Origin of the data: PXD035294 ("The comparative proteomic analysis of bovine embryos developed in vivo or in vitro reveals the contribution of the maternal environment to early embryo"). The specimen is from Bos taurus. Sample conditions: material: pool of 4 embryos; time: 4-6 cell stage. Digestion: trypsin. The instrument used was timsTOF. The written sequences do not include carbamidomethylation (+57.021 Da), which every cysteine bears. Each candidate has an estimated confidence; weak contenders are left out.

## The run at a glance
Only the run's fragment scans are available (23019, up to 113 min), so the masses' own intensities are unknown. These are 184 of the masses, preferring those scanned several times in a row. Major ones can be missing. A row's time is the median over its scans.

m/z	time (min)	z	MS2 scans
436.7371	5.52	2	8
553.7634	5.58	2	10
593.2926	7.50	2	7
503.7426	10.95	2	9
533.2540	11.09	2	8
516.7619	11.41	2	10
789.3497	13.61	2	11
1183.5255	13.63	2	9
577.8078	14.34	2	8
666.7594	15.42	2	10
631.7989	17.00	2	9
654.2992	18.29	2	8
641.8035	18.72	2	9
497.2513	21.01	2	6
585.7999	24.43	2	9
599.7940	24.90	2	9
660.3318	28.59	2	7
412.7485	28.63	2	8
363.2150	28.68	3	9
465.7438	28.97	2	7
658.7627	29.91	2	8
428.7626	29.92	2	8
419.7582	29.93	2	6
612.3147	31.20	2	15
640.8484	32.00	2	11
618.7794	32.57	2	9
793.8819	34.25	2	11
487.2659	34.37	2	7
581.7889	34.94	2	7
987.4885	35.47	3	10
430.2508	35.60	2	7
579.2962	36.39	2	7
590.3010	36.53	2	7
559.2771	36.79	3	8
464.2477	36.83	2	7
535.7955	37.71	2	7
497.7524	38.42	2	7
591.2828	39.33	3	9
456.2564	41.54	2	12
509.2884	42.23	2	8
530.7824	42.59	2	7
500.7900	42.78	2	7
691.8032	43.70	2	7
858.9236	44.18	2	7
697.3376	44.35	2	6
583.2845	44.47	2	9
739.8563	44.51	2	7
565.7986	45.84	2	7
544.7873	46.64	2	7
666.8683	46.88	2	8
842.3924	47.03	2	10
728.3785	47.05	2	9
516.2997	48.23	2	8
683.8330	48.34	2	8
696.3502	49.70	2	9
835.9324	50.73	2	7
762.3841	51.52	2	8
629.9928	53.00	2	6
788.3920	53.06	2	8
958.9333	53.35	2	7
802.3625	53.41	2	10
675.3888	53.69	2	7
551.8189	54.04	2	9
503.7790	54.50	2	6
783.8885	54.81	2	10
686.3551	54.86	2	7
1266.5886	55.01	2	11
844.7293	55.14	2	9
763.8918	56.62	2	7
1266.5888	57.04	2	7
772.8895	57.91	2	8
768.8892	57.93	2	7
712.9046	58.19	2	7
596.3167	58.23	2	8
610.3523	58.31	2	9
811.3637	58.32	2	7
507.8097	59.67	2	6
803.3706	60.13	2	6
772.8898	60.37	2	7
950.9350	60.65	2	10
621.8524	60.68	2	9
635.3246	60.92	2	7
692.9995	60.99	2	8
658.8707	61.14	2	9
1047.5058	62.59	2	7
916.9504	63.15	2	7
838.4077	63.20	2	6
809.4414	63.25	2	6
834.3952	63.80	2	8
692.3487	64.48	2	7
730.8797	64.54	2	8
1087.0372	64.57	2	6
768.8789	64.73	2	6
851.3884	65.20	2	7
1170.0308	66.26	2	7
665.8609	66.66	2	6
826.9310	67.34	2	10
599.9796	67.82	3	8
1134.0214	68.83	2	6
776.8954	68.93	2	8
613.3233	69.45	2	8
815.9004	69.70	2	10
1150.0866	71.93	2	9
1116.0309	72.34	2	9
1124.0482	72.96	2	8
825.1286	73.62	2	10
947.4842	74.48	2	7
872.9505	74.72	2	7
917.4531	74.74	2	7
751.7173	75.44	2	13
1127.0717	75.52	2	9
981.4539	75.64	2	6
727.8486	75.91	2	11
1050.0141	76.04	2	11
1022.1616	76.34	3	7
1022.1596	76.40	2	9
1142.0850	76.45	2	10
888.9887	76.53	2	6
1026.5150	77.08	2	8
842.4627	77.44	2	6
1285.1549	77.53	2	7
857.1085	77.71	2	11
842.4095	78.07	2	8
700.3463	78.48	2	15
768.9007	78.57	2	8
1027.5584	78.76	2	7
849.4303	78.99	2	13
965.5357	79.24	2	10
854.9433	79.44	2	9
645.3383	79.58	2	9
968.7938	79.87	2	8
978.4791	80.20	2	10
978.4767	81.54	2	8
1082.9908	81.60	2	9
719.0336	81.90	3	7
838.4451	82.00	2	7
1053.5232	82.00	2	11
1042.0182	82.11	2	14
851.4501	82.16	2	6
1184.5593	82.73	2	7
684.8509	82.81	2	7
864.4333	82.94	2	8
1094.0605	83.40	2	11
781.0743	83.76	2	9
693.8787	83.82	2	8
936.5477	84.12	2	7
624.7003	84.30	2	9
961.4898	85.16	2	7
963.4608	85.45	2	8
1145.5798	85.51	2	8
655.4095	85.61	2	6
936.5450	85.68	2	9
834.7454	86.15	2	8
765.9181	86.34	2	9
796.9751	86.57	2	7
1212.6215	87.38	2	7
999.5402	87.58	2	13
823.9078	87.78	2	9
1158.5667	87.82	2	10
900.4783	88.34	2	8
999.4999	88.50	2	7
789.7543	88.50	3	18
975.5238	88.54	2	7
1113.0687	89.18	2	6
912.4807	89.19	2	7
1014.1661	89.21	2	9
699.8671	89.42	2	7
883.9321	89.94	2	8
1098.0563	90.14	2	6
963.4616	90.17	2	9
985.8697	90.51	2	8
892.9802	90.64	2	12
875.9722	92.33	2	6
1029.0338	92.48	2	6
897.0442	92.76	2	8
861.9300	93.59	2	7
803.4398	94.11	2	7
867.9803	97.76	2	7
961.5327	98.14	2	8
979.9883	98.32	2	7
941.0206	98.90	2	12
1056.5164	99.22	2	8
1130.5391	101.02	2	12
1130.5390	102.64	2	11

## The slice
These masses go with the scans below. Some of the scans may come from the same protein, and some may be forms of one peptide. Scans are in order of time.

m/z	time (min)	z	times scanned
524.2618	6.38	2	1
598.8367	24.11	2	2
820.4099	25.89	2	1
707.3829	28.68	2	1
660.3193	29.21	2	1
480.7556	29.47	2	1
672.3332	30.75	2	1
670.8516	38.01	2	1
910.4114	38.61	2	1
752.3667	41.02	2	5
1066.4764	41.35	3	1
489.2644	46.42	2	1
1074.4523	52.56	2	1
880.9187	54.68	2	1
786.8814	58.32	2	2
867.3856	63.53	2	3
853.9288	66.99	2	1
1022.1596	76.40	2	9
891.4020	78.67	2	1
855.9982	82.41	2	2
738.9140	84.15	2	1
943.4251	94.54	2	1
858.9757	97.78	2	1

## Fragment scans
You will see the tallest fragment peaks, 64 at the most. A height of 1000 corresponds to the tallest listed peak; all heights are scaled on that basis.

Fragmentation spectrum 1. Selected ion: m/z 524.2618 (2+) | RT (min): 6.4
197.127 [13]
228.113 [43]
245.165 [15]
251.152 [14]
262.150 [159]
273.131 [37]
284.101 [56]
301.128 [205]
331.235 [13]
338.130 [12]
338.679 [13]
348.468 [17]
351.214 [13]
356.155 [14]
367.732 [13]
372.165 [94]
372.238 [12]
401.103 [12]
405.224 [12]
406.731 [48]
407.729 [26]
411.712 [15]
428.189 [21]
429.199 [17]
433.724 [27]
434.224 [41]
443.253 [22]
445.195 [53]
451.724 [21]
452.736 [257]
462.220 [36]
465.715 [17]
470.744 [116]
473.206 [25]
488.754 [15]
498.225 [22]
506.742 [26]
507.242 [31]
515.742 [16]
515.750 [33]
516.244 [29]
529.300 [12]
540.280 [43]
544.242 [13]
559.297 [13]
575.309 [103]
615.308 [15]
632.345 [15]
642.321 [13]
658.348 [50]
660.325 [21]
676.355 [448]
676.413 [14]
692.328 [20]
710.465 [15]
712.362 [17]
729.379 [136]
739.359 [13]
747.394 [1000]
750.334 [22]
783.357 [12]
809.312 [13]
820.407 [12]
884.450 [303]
Assignment: YHATIAESR
How sure: near certain
From: CCDC127 protein (CCDC127, A4FUC7)
Marked peaks: 262.150 (y2) | 273.131 (a2) | 301.128 (b2) | 338.679 (y6(2+)) | 372.165 (b3) | 433.724 (y8-18(2+)) | 434.224 (y8-17(2+)) | 445.195 (y4-17) | 462.220 (y4) | 473.206 (b4) | 515.750 (precursor-17(2+)) | 575.309 (y5) | 658.348 (y6-18) | 676.355 (y6) | 729.379 (y7-18) | 747.394 (y7) | 884.450 (y8)

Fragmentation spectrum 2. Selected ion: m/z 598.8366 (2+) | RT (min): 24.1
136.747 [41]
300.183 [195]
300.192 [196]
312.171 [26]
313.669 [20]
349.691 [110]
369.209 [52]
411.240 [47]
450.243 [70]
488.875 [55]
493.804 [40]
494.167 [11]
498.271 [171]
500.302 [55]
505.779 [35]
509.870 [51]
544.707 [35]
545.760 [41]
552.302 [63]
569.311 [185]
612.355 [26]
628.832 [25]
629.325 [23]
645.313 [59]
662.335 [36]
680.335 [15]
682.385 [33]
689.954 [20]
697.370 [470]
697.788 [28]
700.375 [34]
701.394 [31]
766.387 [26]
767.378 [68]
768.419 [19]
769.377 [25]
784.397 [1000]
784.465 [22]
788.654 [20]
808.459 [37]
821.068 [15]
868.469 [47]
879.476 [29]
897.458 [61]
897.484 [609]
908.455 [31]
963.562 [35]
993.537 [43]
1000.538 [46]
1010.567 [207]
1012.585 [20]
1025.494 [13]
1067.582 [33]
Assignment: SVLLSQASVHR
How sure: near certain
From: Oocyte-expressed protein homolog (OOEP, A0JNQ6)
Marked peaks: 300.192 (b3) | 312.171 (y2) | 411.240 (y3) | 498.271 (y4) | 500.302 (b5) | 505.779 (y9(2+)) | 569.311 (y5) | 680.335 (y6-17) | 682.385 (b7-17) | 697.370 (y6) | 766.387 (y7-18) | 767.378 (y7-17) | 768.419 (b8-18) | 784.397 (y7) | 868.469 (b9-17) | 879.476 (y8-18) | 897.484 (y8) | 993.537 (y9-17) | 1010.567 (y9)

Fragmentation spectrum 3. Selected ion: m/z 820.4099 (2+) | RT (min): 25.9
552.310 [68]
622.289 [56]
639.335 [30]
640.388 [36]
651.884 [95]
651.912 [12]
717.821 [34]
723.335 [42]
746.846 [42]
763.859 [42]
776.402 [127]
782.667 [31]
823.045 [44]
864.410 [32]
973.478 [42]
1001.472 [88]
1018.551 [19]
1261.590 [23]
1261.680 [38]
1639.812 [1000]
Assignment: IHQENELHSYLTR
How sure: very likely
From: E3 ubiquitin-protein ligase CHIP (STUB1, E1B7G3)
Marked peaks: 552.310 (y4) | 622.289 (b5) | 639.335 (y5) | 763.859 (y12(2+)) | 776.402 (y6) | 864.410 (b7) | 973.478 (a8) | 1001.472 (b8) | 1018.551 (y8) | 1261.590 (y10) | 1639.812 (precursor)

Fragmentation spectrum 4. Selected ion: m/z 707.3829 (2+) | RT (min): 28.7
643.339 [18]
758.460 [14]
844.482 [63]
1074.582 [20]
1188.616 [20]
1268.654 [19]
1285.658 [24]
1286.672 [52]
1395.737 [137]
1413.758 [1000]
Assignment: KPNTESLELQVR
How sure: very likely
From: Extended synaptotagmin-1 (ESYT1, A0JN43)
Marked peaks: 643.339 (y11(2+)) | 844.482 (y7) | 1074.582 (y9) | 1188.616 (y10) | 1268.654 (y11-17) | 1285.658 (y11) | 1413.758 (precursor)

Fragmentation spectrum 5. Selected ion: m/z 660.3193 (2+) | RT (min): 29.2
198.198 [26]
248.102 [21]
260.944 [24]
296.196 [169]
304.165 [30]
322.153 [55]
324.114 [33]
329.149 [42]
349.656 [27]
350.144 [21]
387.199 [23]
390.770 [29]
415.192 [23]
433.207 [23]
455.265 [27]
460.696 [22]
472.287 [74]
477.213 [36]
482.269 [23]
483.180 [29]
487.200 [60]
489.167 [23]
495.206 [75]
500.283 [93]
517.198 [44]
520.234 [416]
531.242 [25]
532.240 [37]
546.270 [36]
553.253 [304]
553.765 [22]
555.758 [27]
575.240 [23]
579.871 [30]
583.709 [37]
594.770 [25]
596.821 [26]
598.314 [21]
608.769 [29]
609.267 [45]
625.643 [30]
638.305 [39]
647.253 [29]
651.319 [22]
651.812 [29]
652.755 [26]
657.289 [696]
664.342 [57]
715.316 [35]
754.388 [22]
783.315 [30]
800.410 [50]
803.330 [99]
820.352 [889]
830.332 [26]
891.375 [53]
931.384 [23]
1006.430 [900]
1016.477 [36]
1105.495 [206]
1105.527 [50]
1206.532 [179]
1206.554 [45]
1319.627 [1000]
Assignment: LTVWYHSEER
How sure: near certain
From: Extended synaptotagmin-1 (ESYT1, A0JN43)
Marked peaks: 296.196 (b3-18) | 329.149 (y5(2+)) | 387.199 (int(TVW)) | 415.192 (y3-18) | 433.207 (y3) | 472.287 (a4) | 482.269 (b4-18) | 483.180 (int(HSEE)) | 495.206 (y7-17(2+)) | 500.283 (b4) | 517.198 (int(YHSE)) | 520.234 (y4) | 553.253 (y8(2+)) | 594.770 (y9-18(2+)) | 651.319 (precursor-18(2+)) | 651.812 (precursor-17(2+)) | 657.289 (y5) | 800.410 (b6) | 803.330 (y6-17) | 820.352 (y6) | 1006.430 (y7) | 1016.477 (b8) | 1105.495 (y8) | 1206.554 (y9) | 1319.627 (precursor)

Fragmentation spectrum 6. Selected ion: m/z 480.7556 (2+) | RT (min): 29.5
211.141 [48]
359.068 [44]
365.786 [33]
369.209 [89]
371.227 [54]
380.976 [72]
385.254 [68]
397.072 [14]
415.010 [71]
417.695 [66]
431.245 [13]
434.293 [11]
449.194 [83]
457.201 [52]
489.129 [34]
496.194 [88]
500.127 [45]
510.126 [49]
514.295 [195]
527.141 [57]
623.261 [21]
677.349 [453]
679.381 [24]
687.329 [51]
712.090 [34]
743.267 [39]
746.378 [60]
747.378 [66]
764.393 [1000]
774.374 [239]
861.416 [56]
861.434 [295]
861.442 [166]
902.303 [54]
Assignment: VPSYEPLR
How sure: near certain
From: 5'-nucleotidase (NT5E, Q05927)
Marked peaks: 211.141 (int(PL)) | 385.254 (y3) | 514.295 (y4) | 677.349 (y5) | 687.329 (int(PSYEPL)) | 746.378 (y6-18) | 764.393 (y6) | 861.442 (y7)

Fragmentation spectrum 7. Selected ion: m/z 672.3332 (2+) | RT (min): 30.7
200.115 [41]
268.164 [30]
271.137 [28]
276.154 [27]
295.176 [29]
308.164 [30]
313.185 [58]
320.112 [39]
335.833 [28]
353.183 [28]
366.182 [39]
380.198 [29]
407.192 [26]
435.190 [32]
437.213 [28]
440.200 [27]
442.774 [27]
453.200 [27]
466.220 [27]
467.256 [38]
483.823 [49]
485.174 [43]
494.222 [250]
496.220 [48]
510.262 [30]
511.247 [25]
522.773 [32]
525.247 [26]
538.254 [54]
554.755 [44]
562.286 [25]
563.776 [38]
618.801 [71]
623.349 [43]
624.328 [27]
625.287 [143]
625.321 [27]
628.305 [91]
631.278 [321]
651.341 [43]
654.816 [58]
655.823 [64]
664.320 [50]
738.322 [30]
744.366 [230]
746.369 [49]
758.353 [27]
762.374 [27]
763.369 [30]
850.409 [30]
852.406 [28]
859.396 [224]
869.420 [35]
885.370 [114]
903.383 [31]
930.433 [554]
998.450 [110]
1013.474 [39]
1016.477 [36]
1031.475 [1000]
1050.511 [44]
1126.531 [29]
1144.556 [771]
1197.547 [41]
Assignment: AQLTADLHSMEK
How sure: near certain
From: TACC3 protein (TACC3, A6QL93)
Marked peaks: 276.154 (y2) | 295.176 (b3-18) | 313.185 (b3) | 407.192 (y3) | 437.213 (int(ADLH)) | 467.256 (b5-18) | 485.174 (int(HSME)) | 494.222 (y4) | 563.776 (y10-18(2+)) | 631.278 (y5) | 744.366 (y6) | 859.396 (y7) | 930.433 (y8) | 1031.475 (y9) | 1144.556 (y10) | 1197.547 (b11)

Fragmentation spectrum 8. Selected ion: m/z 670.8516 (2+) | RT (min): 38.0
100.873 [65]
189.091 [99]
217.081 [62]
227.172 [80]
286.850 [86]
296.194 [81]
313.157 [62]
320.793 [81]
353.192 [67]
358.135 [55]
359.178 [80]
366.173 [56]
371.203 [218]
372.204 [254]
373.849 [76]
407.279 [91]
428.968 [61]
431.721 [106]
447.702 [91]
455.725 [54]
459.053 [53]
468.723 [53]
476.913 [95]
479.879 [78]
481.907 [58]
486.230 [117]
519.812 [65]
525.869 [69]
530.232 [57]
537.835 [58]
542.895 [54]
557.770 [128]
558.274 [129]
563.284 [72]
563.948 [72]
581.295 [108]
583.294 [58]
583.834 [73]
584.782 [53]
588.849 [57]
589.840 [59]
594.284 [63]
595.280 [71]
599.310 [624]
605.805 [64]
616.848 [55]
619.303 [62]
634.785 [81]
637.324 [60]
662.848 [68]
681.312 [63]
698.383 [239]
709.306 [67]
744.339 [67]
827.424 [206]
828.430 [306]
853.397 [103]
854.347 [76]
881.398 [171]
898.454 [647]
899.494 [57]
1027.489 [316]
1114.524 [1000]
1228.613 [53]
Assignment: LLSEAEVLDHSK
How sure: near certain
From: Protein O-linked-mannose beta-1,2-N-acetylglucosaminyltransferase 1 (POMGNT1, Q5EAB6)
Marked peaks: 217.081 (int(SE)) | 227.172 (b2) | 296.194 (b3-18) | 353.192 (y3-18) | 366.173 (int(LDH)) | 371.203 (y3) | 486.230 (y4) | 557.770 (y10(2+)) | 558.274 (y10(2+)+i) | 581.295 (y5-18) | 599.310 (y5) | 605.805 (y11-17(2+)) | 698.383 (y6) | 827.424 (y7) | 898.454 (y8) | 1027.489 (y9) | 1114.524 (y10)

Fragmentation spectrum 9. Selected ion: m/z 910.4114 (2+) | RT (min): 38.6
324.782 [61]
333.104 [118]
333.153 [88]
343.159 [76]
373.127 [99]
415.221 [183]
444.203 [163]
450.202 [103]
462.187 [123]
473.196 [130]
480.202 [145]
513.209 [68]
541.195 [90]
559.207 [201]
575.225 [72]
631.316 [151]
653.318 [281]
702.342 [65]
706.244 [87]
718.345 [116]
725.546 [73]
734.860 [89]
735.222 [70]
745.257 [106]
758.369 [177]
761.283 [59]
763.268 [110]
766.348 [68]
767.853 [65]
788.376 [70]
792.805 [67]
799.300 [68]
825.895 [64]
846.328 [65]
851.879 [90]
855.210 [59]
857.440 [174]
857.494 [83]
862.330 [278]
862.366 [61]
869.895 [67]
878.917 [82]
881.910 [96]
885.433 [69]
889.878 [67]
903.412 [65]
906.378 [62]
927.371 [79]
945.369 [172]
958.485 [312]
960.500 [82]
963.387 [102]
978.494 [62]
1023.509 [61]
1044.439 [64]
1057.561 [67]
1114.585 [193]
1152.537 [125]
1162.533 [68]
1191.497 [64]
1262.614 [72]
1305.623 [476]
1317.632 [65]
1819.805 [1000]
Assignment: EDQWM[+15.9949]GVTVQSQGPGGK
How sure: very likely
From: Integrin alpha-6 (ITGA6, E1BFQ6)
Marked peaks: 373.127 (b3) | 415.221 (y5) | 541.195 (b4-18) | 559.207 (b4) | 631.316 (y13(2+)) | 706.244 (b5) | 745.257 (b6-18) | 758.369 (y8) | 763.268 (b6) | 788.376 (y15(2+)) | 857.440 (y9) | 862.330 (b7) | 945.369 (b8-18) | 958.485 (y10) | 963.387 (b8) | 1044.439 (b9-18) | 1057.561 (y11) | 1114.585 (y12) | 1819.805 (precursor)

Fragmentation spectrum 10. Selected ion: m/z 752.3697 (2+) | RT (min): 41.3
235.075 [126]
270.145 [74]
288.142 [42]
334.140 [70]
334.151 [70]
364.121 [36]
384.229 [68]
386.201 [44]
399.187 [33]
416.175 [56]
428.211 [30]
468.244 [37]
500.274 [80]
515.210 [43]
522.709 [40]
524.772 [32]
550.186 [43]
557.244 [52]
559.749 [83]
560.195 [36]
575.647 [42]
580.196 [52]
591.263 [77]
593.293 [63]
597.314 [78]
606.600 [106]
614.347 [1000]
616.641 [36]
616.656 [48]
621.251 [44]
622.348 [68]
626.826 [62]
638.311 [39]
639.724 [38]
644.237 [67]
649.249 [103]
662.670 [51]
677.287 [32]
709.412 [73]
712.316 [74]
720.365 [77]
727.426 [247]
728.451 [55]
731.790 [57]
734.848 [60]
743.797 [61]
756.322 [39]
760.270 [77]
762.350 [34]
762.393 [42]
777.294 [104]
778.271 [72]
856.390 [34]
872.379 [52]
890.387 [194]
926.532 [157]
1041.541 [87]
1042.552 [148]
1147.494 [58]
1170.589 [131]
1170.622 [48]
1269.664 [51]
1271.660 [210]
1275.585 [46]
Assignment: SM[+15.9949]VEDAQLPLEQK
How sure: near certain
From: IQ motif containing GTPase activating protein 2 (IQGAP2, A0AAA9TH36)
Marked peaks: 235.075 (b2) | 270.145 (b3-64) | 334.140 (b3) | 386.201 (y3-18) | 399.187 (b4-64) | 428.211 (int(DAQL)) | 468.244 (int(PLEQ)) | 500.274 (y4-17) | 560.195 (b5-18) | 597.314 (y5-17) | 614.347 (y5) | 621.251 (a6) | 626.826 (y11-17(2+)) | 649.249 (b6) | 709.412 (y6-18) | 720.365 (precursor-64(2+)) | 727.426 (y6) | 760.270 (b7-17) | 777.294 (b7) | 872.379 (b8-18) | 890.387 (b8) | 926.532 (y8) | 1041.541 (y9) | 1170.589 (y10) | 1269.664 (y11)

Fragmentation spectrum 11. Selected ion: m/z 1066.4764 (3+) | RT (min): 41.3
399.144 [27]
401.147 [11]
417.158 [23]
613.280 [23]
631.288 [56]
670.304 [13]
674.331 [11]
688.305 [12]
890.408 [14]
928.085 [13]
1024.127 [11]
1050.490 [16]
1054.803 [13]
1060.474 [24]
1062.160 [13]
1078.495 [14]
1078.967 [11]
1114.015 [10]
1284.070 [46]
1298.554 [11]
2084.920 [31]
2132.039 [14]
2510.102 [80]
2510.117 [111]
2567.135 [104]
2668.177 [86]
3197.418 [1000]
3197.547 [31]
Assignment: EDTALTGPGEAAGATHPGAQGEETCGQAASSLR
How sure: very likely
From: TACC3 protein (TACC3, A6QL93)
Marked peaks: 399.144 (b4-18) | 417.158 (b4) | 613.280 (b6-18) | 631.288 (b6) | 670.304 (b7-18) | 688.305 (b7) | 1050.490 (y10) | 1060.474 (precursor-18(3+)) | 1284.070 (y27(2+)) | 2084.920 (y21) | 2510.117 (y26) | 2567.135 (y27) | 2668.177 (y28) | 3197.418 (precursor)

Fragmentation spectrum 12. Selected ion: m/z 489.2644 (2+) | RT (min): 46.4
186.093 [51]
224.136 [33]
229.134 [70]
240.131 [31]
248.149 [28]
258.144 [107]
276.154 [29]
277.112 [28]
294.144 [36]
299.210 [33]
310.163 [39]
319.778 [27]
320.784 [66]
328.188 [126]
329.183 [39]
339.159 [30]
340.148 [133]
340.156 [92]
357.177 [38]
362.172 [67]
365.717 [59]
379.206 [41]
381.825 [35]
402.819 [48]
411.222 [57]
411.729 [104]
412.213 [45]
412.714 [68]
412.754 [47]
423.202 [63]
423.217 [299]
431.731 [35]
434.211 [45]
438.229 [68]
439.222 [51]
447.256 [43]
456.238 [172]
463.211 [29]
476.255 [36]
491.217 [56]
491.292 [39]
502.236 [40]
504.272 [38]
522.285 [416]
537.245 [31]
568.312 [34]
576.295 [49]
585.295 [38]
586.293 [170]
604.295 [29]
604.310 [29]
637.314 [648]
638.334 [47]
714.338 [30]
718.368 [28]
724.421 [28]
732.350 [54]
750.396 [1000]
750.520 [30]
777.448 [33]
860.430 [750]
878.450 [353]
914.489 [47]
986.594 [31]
Assignment: VQIDVFEK
How sure: near certain
From: Prenylcysteine oxidase 1-like (PCYOX1L, Q0P5H1)
Marked peaks: 258.144 (y2-18) | 276.154 (y2) | 277.112 (int(FE)) | 423.217 (y3) | 438.229 (b4-18) | 456.238 (b4) | 504.272 (y4-18) | 522.285 (y4) | 637.314 (y5) | 750.396 (y6) | 860.430 (y7-18) | 878.450 (y7)

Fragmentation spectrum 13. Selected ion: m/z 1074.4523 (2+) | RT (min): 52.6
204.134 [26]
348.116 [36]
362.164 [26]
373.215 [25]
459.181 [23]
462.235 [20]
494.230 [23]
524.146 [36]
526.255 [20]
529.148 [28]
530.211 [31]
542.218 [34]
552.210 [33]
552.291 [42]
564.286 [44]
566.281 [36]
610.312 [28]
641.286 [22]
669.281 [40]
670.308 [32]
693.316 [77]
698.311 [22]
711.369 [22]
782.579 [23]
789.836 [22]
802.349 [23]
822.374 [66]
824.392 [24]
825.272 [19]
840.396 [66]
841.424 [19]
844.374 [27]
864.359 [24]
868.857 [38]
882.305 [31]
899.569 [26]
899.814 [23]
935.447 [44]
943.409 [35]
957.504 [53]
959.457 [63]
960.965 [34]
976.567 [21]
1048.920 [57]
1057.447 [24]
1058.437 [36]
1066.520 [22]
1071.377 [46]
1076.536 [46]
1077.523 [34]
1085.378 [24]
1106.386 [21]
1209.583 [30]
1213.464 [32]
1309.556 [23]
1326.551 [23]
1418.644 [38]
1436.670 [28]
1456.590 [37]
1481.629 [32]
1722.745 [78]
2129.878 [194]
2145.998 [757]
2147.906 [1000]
Assignment: FDYSGVGNSDGNLEECTVGK
How sure: very likely
From: Palmitoyl-protein thioesterase ABHD10, mitochondrial (ABHD10, Q5E9H9)
Marked peaks: 204.134 (y2) | 552.210 (b5-18) | 564.286 (y5) | 641.286 (a6) | 669.281 (b6) | 693.316 (y6) | 822.374 (y7) | 935.447 (y8) | 943.409 (y18(2+)) | 1213.464 (b12) | 1326.551 (b13) | 1722.745 (y17) | 2147.906 (precursor)

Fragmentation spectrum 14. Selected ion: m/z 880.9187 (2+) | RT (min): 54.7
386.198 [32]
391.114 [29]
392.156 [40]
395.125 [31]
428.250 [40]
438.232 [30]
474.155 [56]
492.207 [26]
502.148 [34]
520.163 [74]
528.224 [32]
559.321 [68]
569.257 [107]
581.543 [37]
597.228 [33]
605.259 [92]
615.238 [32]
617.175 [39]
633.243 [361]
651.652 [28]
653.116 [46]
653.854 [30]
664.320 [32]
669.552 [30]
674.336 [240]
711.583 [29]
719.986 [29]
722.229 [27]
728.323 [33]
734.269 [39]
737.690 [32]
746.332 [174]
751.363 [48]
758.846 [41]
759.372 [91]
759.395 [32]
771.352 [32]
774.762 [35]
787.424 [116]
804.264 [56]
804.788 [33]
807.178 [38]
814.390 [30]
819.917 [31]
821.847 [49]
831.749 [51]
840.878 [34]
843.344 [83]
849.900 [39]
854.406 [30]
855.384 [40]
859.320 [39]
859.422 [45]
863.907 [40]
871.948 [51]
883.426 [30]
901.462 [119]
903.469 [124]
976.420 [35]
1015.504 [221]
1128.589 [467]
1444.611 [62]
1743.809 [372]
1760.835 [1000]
Assignment: GGEM[+15.9949]EILNNIDNQGIK
How sure: near certain
From: IQ motif containing GTPase activating protein 2 (IQGAP2, A0AAA9TH36)
Marked peaks: 428.250 (y4-17) | 502.148 (b5-18) | 520.163 (b5) | 559.321 (y5) | 615.238 (b6-18) | 633.243 (b6) | 674.336 (y6) | 728.323 (b7-18) | 746.332 (b7) | 759.372 (y13(2+)) | 787.424 (y7) | 843.344 (b8-17) | 901.462 (y8) | 1015.504 (y9) | 1128.589 (y10) | 1444.611 (b13) | 1760.835 (precursor)

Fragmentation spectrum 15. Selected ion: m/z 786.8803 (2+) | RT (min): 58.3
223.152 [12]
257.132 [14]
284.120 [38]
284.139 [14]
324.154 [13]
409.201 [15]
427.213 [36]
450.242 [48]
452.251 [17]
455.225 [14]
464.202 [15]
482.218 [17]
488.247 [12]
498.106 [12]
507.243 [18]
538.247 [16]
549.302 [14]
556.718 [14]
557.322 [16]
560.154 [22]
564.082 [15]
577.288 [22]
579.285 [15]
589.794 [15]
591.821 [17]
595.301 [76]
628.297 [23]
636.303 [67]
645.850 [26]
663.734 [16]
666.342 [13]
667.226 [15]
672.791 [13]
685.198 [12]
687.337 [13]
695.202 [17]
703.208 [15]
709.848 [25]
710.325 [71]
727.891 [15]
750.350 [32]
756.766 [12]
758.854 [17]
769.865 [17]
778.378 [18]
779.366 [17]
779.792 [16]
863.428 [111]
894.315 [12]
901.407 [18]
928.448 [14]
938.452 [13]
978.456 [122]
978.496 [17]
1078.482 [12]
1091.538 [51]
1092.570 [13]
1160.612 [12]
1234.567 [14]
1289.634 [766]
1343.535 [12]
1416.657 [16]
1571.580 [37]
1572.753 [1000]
Assignment: GPEPTLDLNGEQFR
How sure: near certain
From: TACC3 protein (TACC3, A6QL93)
Marked peaks: 284.120 (b3) | 324.154 (int(PEP)) | 427.213 (int(PTLD)) | 450.242 (y3) | 464.202 (b5-18) | 482.218 (b5) | 577.288 (b6-18) | 579.285 (y4) | 595.301 (b6) | 636.303 (y5) | 709.848 (y12(2+)) | 710.325 (b7) | 750.350 (y6) | 778.378 (precursor-17(2+)) | 863.428 (y7) | 978.456 (y8) | 1091.538 (y9) | 1234.567 (b12-17) | 1289.634 (y11) | 1572.753 (precursor)

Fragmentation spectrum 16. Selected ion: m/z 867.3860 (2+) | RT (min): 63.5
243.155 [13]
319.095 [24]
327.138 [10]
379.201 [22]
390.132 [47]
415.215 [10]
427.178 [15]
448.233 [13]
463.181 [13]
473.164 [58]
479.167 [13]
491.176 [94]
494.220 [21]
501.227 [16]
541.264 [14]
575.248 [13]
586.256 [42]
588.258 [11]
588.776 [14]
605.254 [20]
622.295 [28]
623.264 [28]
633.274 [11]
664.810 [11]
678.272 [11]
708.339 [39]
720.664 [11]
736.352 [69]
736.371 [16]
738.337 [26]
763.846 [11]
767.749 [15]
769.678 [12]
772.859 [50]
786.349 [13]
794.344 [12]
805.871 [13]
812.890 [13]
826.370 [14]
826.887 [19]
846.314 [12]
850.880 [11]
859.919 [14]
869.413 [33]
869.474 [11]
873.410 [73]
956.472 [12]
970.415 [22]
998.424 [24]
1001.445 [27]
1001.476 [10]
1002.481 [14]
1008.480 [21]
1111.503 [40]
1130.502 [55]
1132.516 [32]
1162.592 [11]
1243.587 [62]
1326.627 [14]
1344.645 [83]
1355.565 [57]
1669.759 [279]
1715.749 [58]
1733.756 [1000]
Assignment: [+42.0106]-M[+15.9949]EATLEQHLEDTMK
How sure: near certain
From: Ragulator complex protein LAMTOR5 (LAMTOR5, Q3SZ68)
Marked peaks: 319.095 (b2) | 379.201 (y3) | 390.132 (b3) | 415.215 (int(EATL)) | 427.178 (b4-64) | 463.181 (a4) | 473.164 (b4-18) | 491.176 (b4) | 494.220 (y4) | 586.256 (b5-18) | 605.254 (y5-18) | 622.295 (y10(2+)) | 623.264 (y5) | 708.339 (y12(2+)) | 736.352 (y6) | 763.846 (y13-18(2+)) | 772.859 (y13(2+)) | 794.344 (b13(2+)) | 873.410 (y7) | 998.424 (b8) | 1001.476 (y8) | 1111.503 (b9) | 1130.502 (y9) | 1243.587 (y10) | 1326.627 (y11-18) | 1344.645 (y11) | 1355.565 (b11) | 1733.756 (precursor)

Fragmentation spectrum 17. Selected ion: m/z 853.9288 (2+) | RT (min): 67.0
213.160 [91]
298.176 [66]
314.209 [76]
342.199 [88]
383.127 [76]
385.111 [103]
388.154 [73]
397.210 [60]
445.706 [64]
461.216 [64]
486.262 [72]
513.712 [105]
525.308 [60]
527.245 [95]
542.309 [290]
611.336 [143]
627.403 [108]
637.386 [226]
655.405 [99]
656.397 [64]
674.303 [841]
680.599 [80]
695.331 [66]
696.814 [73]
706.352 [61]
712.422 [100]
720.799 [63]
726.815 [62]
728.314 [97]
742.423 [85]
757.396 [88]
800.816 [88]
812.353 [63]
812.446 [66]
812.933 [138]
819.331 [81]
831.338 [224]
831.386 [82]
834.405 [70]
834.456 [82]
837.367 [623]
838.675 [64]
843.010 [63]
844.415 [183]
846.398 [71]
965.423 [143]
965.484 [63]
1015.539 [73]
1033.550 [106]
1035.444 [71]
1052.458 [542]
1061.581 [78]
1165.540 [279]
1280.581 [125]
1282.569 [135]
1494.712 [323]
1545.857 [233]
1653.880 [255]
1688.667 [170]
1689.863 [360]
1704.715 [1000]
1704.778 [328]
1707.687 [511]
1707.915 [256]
Assignment: VLTLDLSQYPDTEGR
How sure: near certain
From: Structural maintenance of chromosomes protein (SMC1B, A0AAA9U157)
Marked peaks: 213.160 (b2) | 314.209 (b3) | 342.199 (int(LDL)) | 542.309 (b5) | 627.403 (a6) | 637.386 (b6-18) | 655.405 (b6) | 674.303 (y6) | 742.423 (b7) | 837.367 (y7) | 965.423 (y8) | 1015.539 (b9-18) | 1033.550 (b9) | 1035.444 (y9-17) | 1052.458 (y9) | 1165.540 (y10) | 1280.581 (y11) | 1494.712 (y13)

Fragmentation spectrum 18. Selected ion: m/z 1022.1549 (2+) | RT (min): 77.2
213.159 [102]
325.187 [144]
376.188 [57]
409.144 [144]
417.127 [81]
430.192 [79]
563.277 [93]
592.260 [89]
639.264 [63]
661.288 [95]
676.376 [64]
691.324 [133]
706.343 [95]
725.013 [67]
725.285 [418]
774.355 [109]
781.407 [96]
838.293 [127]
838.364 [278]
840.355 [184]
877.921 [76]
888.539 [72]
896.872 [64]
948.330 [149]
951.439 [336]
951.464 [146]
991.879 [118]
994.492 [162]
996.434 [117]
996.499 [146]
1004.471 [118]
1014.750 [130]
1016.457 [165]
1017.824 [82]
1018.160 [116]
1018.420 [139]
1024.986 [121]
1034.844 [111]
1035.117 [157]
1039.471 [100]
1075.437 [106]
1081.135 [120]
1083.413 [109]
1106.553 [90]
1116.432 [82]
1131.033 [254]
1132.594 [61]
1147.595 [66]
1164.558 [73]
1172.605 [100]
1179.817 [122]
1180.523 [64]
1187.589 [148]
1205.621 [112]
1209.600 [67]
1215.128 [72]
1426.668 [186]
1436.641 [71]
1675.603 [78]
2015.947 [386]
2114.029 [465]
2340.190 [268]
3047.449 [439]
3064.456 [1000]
Assignment: none found

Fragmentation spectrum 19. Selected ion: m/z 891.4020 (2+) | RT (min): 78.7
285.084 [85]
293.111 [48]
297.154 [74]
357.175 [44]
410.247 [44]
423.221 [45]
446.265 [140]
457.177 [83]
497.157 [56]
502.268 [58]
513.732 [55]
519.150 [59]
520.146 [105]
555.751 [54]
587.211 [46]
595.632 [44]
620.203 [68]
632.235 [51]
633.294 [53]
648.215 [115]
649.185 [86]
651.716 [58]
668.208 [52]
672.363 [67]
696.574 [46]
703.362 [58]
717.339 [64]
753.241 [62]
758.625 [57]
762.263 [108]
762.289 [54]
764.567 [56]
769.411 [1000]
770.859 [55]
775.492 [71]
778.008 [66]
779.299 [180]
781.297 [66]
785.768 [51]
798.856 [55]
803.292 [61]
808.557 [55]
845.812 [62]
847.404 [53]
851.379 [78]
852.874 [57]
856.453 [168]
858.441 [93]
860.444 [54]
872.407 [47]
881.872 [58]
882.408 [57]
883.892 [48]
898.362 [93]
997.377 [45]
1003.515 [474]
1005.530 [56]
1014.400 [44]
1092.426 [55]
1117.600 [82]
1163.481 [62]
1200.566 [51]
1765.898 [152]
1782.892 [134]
Assignment: ENCDFLFSPPELTGR
How sure: very likely
From: TACC3 protein (TACC3, A6QL93)
Marked peaks: 446.265 (y4) | 502.268 (y9(2+)) | 519.150 (b4) | 648.215 (b5-18) | 649.185 (b5-17) | 672.363 (y6) | 762.289 (b6-17) | 769.411 (y7) | 779.299 (b6) | 856.453 (y8) | 882.408 (precursor-18(2+)) | 1003.515 (y9) | 1092.426 (b9-18)

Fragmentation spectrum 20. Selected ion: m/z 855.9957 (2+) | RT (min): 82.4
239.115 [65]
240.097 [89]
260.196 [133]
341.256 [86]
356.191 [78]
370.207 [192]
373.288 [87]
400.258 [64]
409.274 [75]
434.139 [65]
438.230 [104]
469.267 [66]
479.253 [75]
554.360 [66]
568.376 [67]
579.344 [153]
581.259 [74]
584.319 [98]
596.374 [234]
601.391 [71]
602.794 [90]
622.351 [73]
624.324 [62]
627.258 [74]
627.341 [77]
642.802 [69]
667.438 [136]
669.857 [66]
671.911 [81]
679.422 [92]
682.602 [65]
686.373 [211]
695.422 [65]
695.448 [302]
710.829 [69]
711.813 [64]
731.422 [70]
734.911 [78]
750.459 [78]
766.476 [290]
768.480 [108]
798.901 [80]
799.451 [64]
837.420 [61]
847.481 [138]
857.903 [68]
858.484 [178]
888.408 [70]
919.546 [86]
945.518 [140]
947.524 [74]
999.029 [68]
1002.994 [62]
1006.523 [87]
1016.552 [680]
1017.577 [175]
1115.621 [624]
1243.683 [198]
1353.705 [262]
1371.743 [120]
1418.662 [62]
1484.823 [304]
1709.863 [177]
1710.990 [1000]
Assignment: LLLQQVASQEDILLK
How sure: near certain
From: Structural maintenance of chromosomes protein (SMC1B, A0AAA9U157)
Marked peaks: 260.196 (y2) | 356.191 (int(QQV)) | 370.207 (int(LQQ)) | 373.288 (y3) | 568.376 (a5) | 579.344 (b5-17) | 596.374 (b5) | 601.391 (y5) | 622.351 (y11(2+)) | 686.373 (y12(2+)) | 695.448 (b6) | 766.476 (b7) | 799.451 (y14(2+)) | 847.481 (precursor-17(2+)) | 858.484 (y7) | 945.518 (y8) | 1016.552 (y9) | 1115.621 (y10) | 1243.683 (y11) | 1353.705 (y12-18) | 1371.743 (y12) | 1484.823 (y13) | 1710.990 (precursor)

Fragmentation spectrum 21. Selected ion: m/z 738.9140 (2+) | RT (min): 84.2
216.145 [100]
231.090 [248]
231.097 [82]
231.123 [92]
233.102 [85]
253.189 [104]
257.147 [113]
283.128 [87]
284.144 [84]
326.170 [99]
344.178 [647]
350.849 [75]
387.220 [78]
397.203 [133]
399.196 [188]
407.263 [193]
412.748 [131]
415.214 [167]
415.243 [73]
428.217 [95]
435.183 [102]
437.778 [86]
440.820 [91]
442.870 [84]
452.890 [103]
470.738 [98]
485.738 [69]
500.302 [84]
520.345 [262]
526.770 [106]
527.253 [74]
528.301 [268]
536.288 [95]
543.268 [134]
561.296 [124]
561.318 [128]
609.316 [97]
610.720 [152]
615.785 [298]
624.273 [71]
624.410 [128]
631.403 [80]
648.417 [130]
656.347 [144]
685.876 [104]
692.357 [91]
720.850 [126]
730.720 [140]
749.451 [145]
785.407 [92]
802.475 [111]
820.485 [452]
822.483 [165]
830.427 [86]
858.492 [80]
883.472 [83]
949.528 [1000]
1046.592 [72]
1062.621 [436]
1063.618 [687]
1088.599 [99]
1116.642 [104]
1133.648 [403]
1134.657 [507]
Assignment: TEIALEATQLFLK
How sure: near certain
From: DEP domain-containing protein 7 (DEPDC7, E1BIJ1)
Marked peaks: 231.097 (b2) | 326.170 (b3-18) | 344.178 (b3) | 387.220 (a4) | 397.203 (b4-18) | 407.263 (y3) | 415.214 (b4) | 500.302 (a5) | 520.345 (y4) | 528.301 (b5) | 749.451 (y6) | 802.475 (y7-18) | 820.485 (y7) | 949.528 (y8) | 1062.621 (y9) | 1116.642 (y10-17) | 1133.648 (y10) | 1134.657 (y10+i)

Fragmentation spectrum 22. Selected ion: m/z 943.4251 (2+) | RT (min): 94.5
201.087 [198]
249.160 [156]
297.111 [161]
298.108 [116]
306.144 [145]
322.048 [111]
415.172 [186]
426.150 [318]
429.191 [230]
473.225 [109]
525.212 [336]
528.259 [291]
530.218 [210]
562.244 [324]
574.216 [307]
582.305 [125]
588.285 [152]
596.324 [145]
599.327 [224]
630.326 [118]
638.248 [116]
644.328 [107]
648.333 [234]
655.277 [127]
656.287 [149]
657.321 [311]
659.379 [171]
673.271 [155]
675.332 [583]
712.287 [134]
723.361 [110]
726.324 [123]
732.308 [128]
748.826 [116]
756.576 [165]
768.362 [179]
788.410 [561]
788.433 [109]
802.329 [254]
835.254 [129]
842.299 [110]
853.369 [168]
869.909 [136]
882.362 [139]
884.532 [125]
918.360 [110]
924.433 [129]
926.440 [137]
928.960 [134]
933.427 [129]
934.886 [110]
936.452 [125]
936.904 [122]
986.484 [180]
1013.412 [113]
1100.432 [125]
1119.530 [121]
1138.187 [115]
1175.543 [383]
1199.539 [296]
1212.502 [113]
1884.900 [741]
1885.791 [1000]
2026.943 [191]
Assignment: EVIDAFISENGWVEDY
How sure: near certain
From: E3 ubiquitin-protein ligase CHIP (STUB1, E1B7G3)
Marked peaks: 297.111 (y2) | 426.150 (y3) | 525.212 (y4) | 528.259 (b5) | 530.218 (int(WVED)) | 657.321 (b6-18) | 675.332 (b6) | 788.410 (b7) | 882.362 (y7) | 986.484 (b9-18) | 1175.543 (b11)

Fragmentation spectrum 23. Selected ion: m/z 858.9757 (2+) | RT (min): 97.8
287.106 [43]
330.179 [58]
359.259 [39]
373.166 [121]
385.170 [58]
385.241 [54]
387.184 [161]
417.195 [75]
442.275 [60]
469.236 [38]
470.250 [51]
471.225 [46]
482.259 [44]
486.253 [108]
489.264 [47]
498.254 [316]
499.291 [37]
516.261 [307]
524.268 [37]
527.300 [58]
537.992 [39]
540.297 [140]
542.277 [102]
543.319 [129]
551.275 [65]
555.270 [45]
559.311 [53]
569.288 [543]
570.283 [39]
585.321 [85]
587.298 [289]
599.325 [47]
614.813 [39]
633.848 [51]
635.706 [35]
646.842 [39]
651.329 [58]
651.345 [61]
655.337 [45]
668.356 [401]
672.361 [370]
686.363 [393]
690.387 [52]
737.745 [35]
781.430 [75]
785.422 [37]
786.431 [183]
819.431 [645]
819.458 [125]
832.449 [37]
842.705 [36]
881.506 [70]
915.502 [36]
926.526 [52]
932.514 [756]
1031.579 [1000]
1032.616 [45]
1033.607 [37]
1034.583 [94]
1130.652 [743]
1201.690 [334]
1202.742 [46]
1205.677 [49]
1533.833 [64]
Assignment: TVSDLAVVLFETAT[-18.0106]LR
How sure: likely
Competing matches: TVSDLAVVLFET[-18.0106]ATLR - long shot
The site of the modification is ambiguous.
From: Endoplasmin (HSP90B1, Q95M18)
Marked peaks for the first candidate: 385.170 (b4-18) | 387.184 (int(SDLA)) | 442.275 (y4) | 489.264 (int(VLFE)) | 498.254 (b5-18) | 516.261 (b5) | 543.319 (y5) | 569.288 (b6-18) | 587.298 (b6) | 655.337 (y6-17) | 668.356 (b7-18) | 672.361 (y6) | 686.363 (b7) | 785.422 (b8) | 819.431 (y7) | 915.502 (y8-17) | 932.514 (y8) | 1031.579 (y9) | 1130.652 (y10) | 1201.690 (y11)

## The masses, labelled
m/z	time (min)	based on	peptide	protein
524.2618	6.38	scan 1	YHATIAESR	CCDC127
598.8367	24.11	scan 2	SVLLSQASVHR	OOEP
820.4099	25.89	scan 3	IHQENELHSYLTR	STUB1
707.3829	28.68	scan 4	KPNTESLELQVR	ESYT1
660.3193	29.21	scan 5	LTVWYHSEER	ESYT1
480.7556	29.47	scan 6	VPSYEPLR	NT5E
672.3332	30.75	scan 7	AQLTADLHSMEK	TACC3
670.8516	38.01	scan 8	LLSEAEVLDHSK	POMGNT1
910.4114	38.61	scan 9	EDQWM[+15.9949]GVTVQSQGPGGK	ITGA6
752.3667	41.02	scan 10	SM[+15.9949]VEDAQLPLEQK	IQGAP2
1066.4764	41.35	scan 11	EDTALTGPGEAAGATHPGAQGEETCGQAASSLR	TACC3
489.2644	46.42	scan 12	VQIDVFEK	PCYOX1L
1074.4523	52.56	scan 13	FDYSGVGNSDGNLEECTVGK	ABHD10
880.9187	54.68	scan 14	GGEM[+15.9949]EILNNIDNQGIK	IQGAP2
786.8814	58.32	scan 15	GPEPTLDLNGEQFR	TACC3
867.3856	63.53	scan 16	[+42.0106]-M[+15.9949]EATLEQHLEDTMK	LAMTOR5
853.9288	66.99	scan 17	VLTLDLSQYPDTEGR	SMC1B
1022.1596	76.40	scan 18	no label	-
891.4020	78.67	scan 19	ENCDFLFSPPELTGR	TACC3
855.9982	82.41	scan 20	LLLQQVASQEDILLK	SMC1B
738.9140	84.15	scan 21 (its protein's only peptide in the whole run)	TEIALEATQLFLK	DEPDC7 (rests on one peptide)
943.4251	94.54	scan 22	EVIDAFISENGWVEDY	STUB1
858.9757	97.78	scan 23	TVSDLAVVLFETAT[-18.0106]LR (site uncertain)	HSP90B1

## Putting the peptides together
- Scans 3 and 22: 2 peptides of E3 ubiquitin-protein ligase CHIP (STUB1, E1B7G3). These scans cover residues 444-456 and 577-592 of its 592 residues.
- Scans 4 and 5: 2 peptides of Extended synaptotagmin-1 (ESYT1, A0JN43). These scans cover residues 858-869 and 979-988 of its 1106 residues.
- Scans 7, 11, 15 and 19: 4 peptides of TACC3 protein (TACC3, A6QL93). These scans cover residues 18-32, 267-299, 455-468 and 681-692 of its 810 residues.
- Scans 10 and 14: 2 peptides of IQ motif containing GTPase activating protein 2 (IQGAP2, A0AAA9TH36). These scans cover residues 857-872 and 1358-1370 of its 1575 residues.
- Scans 17 and 20: 2 peptides of Structural maintenance of chromosomes protein (SMC1B, A0AAA9U157). These scans cover residues 1001-1015 and 1211-1225 of its 1235 residues.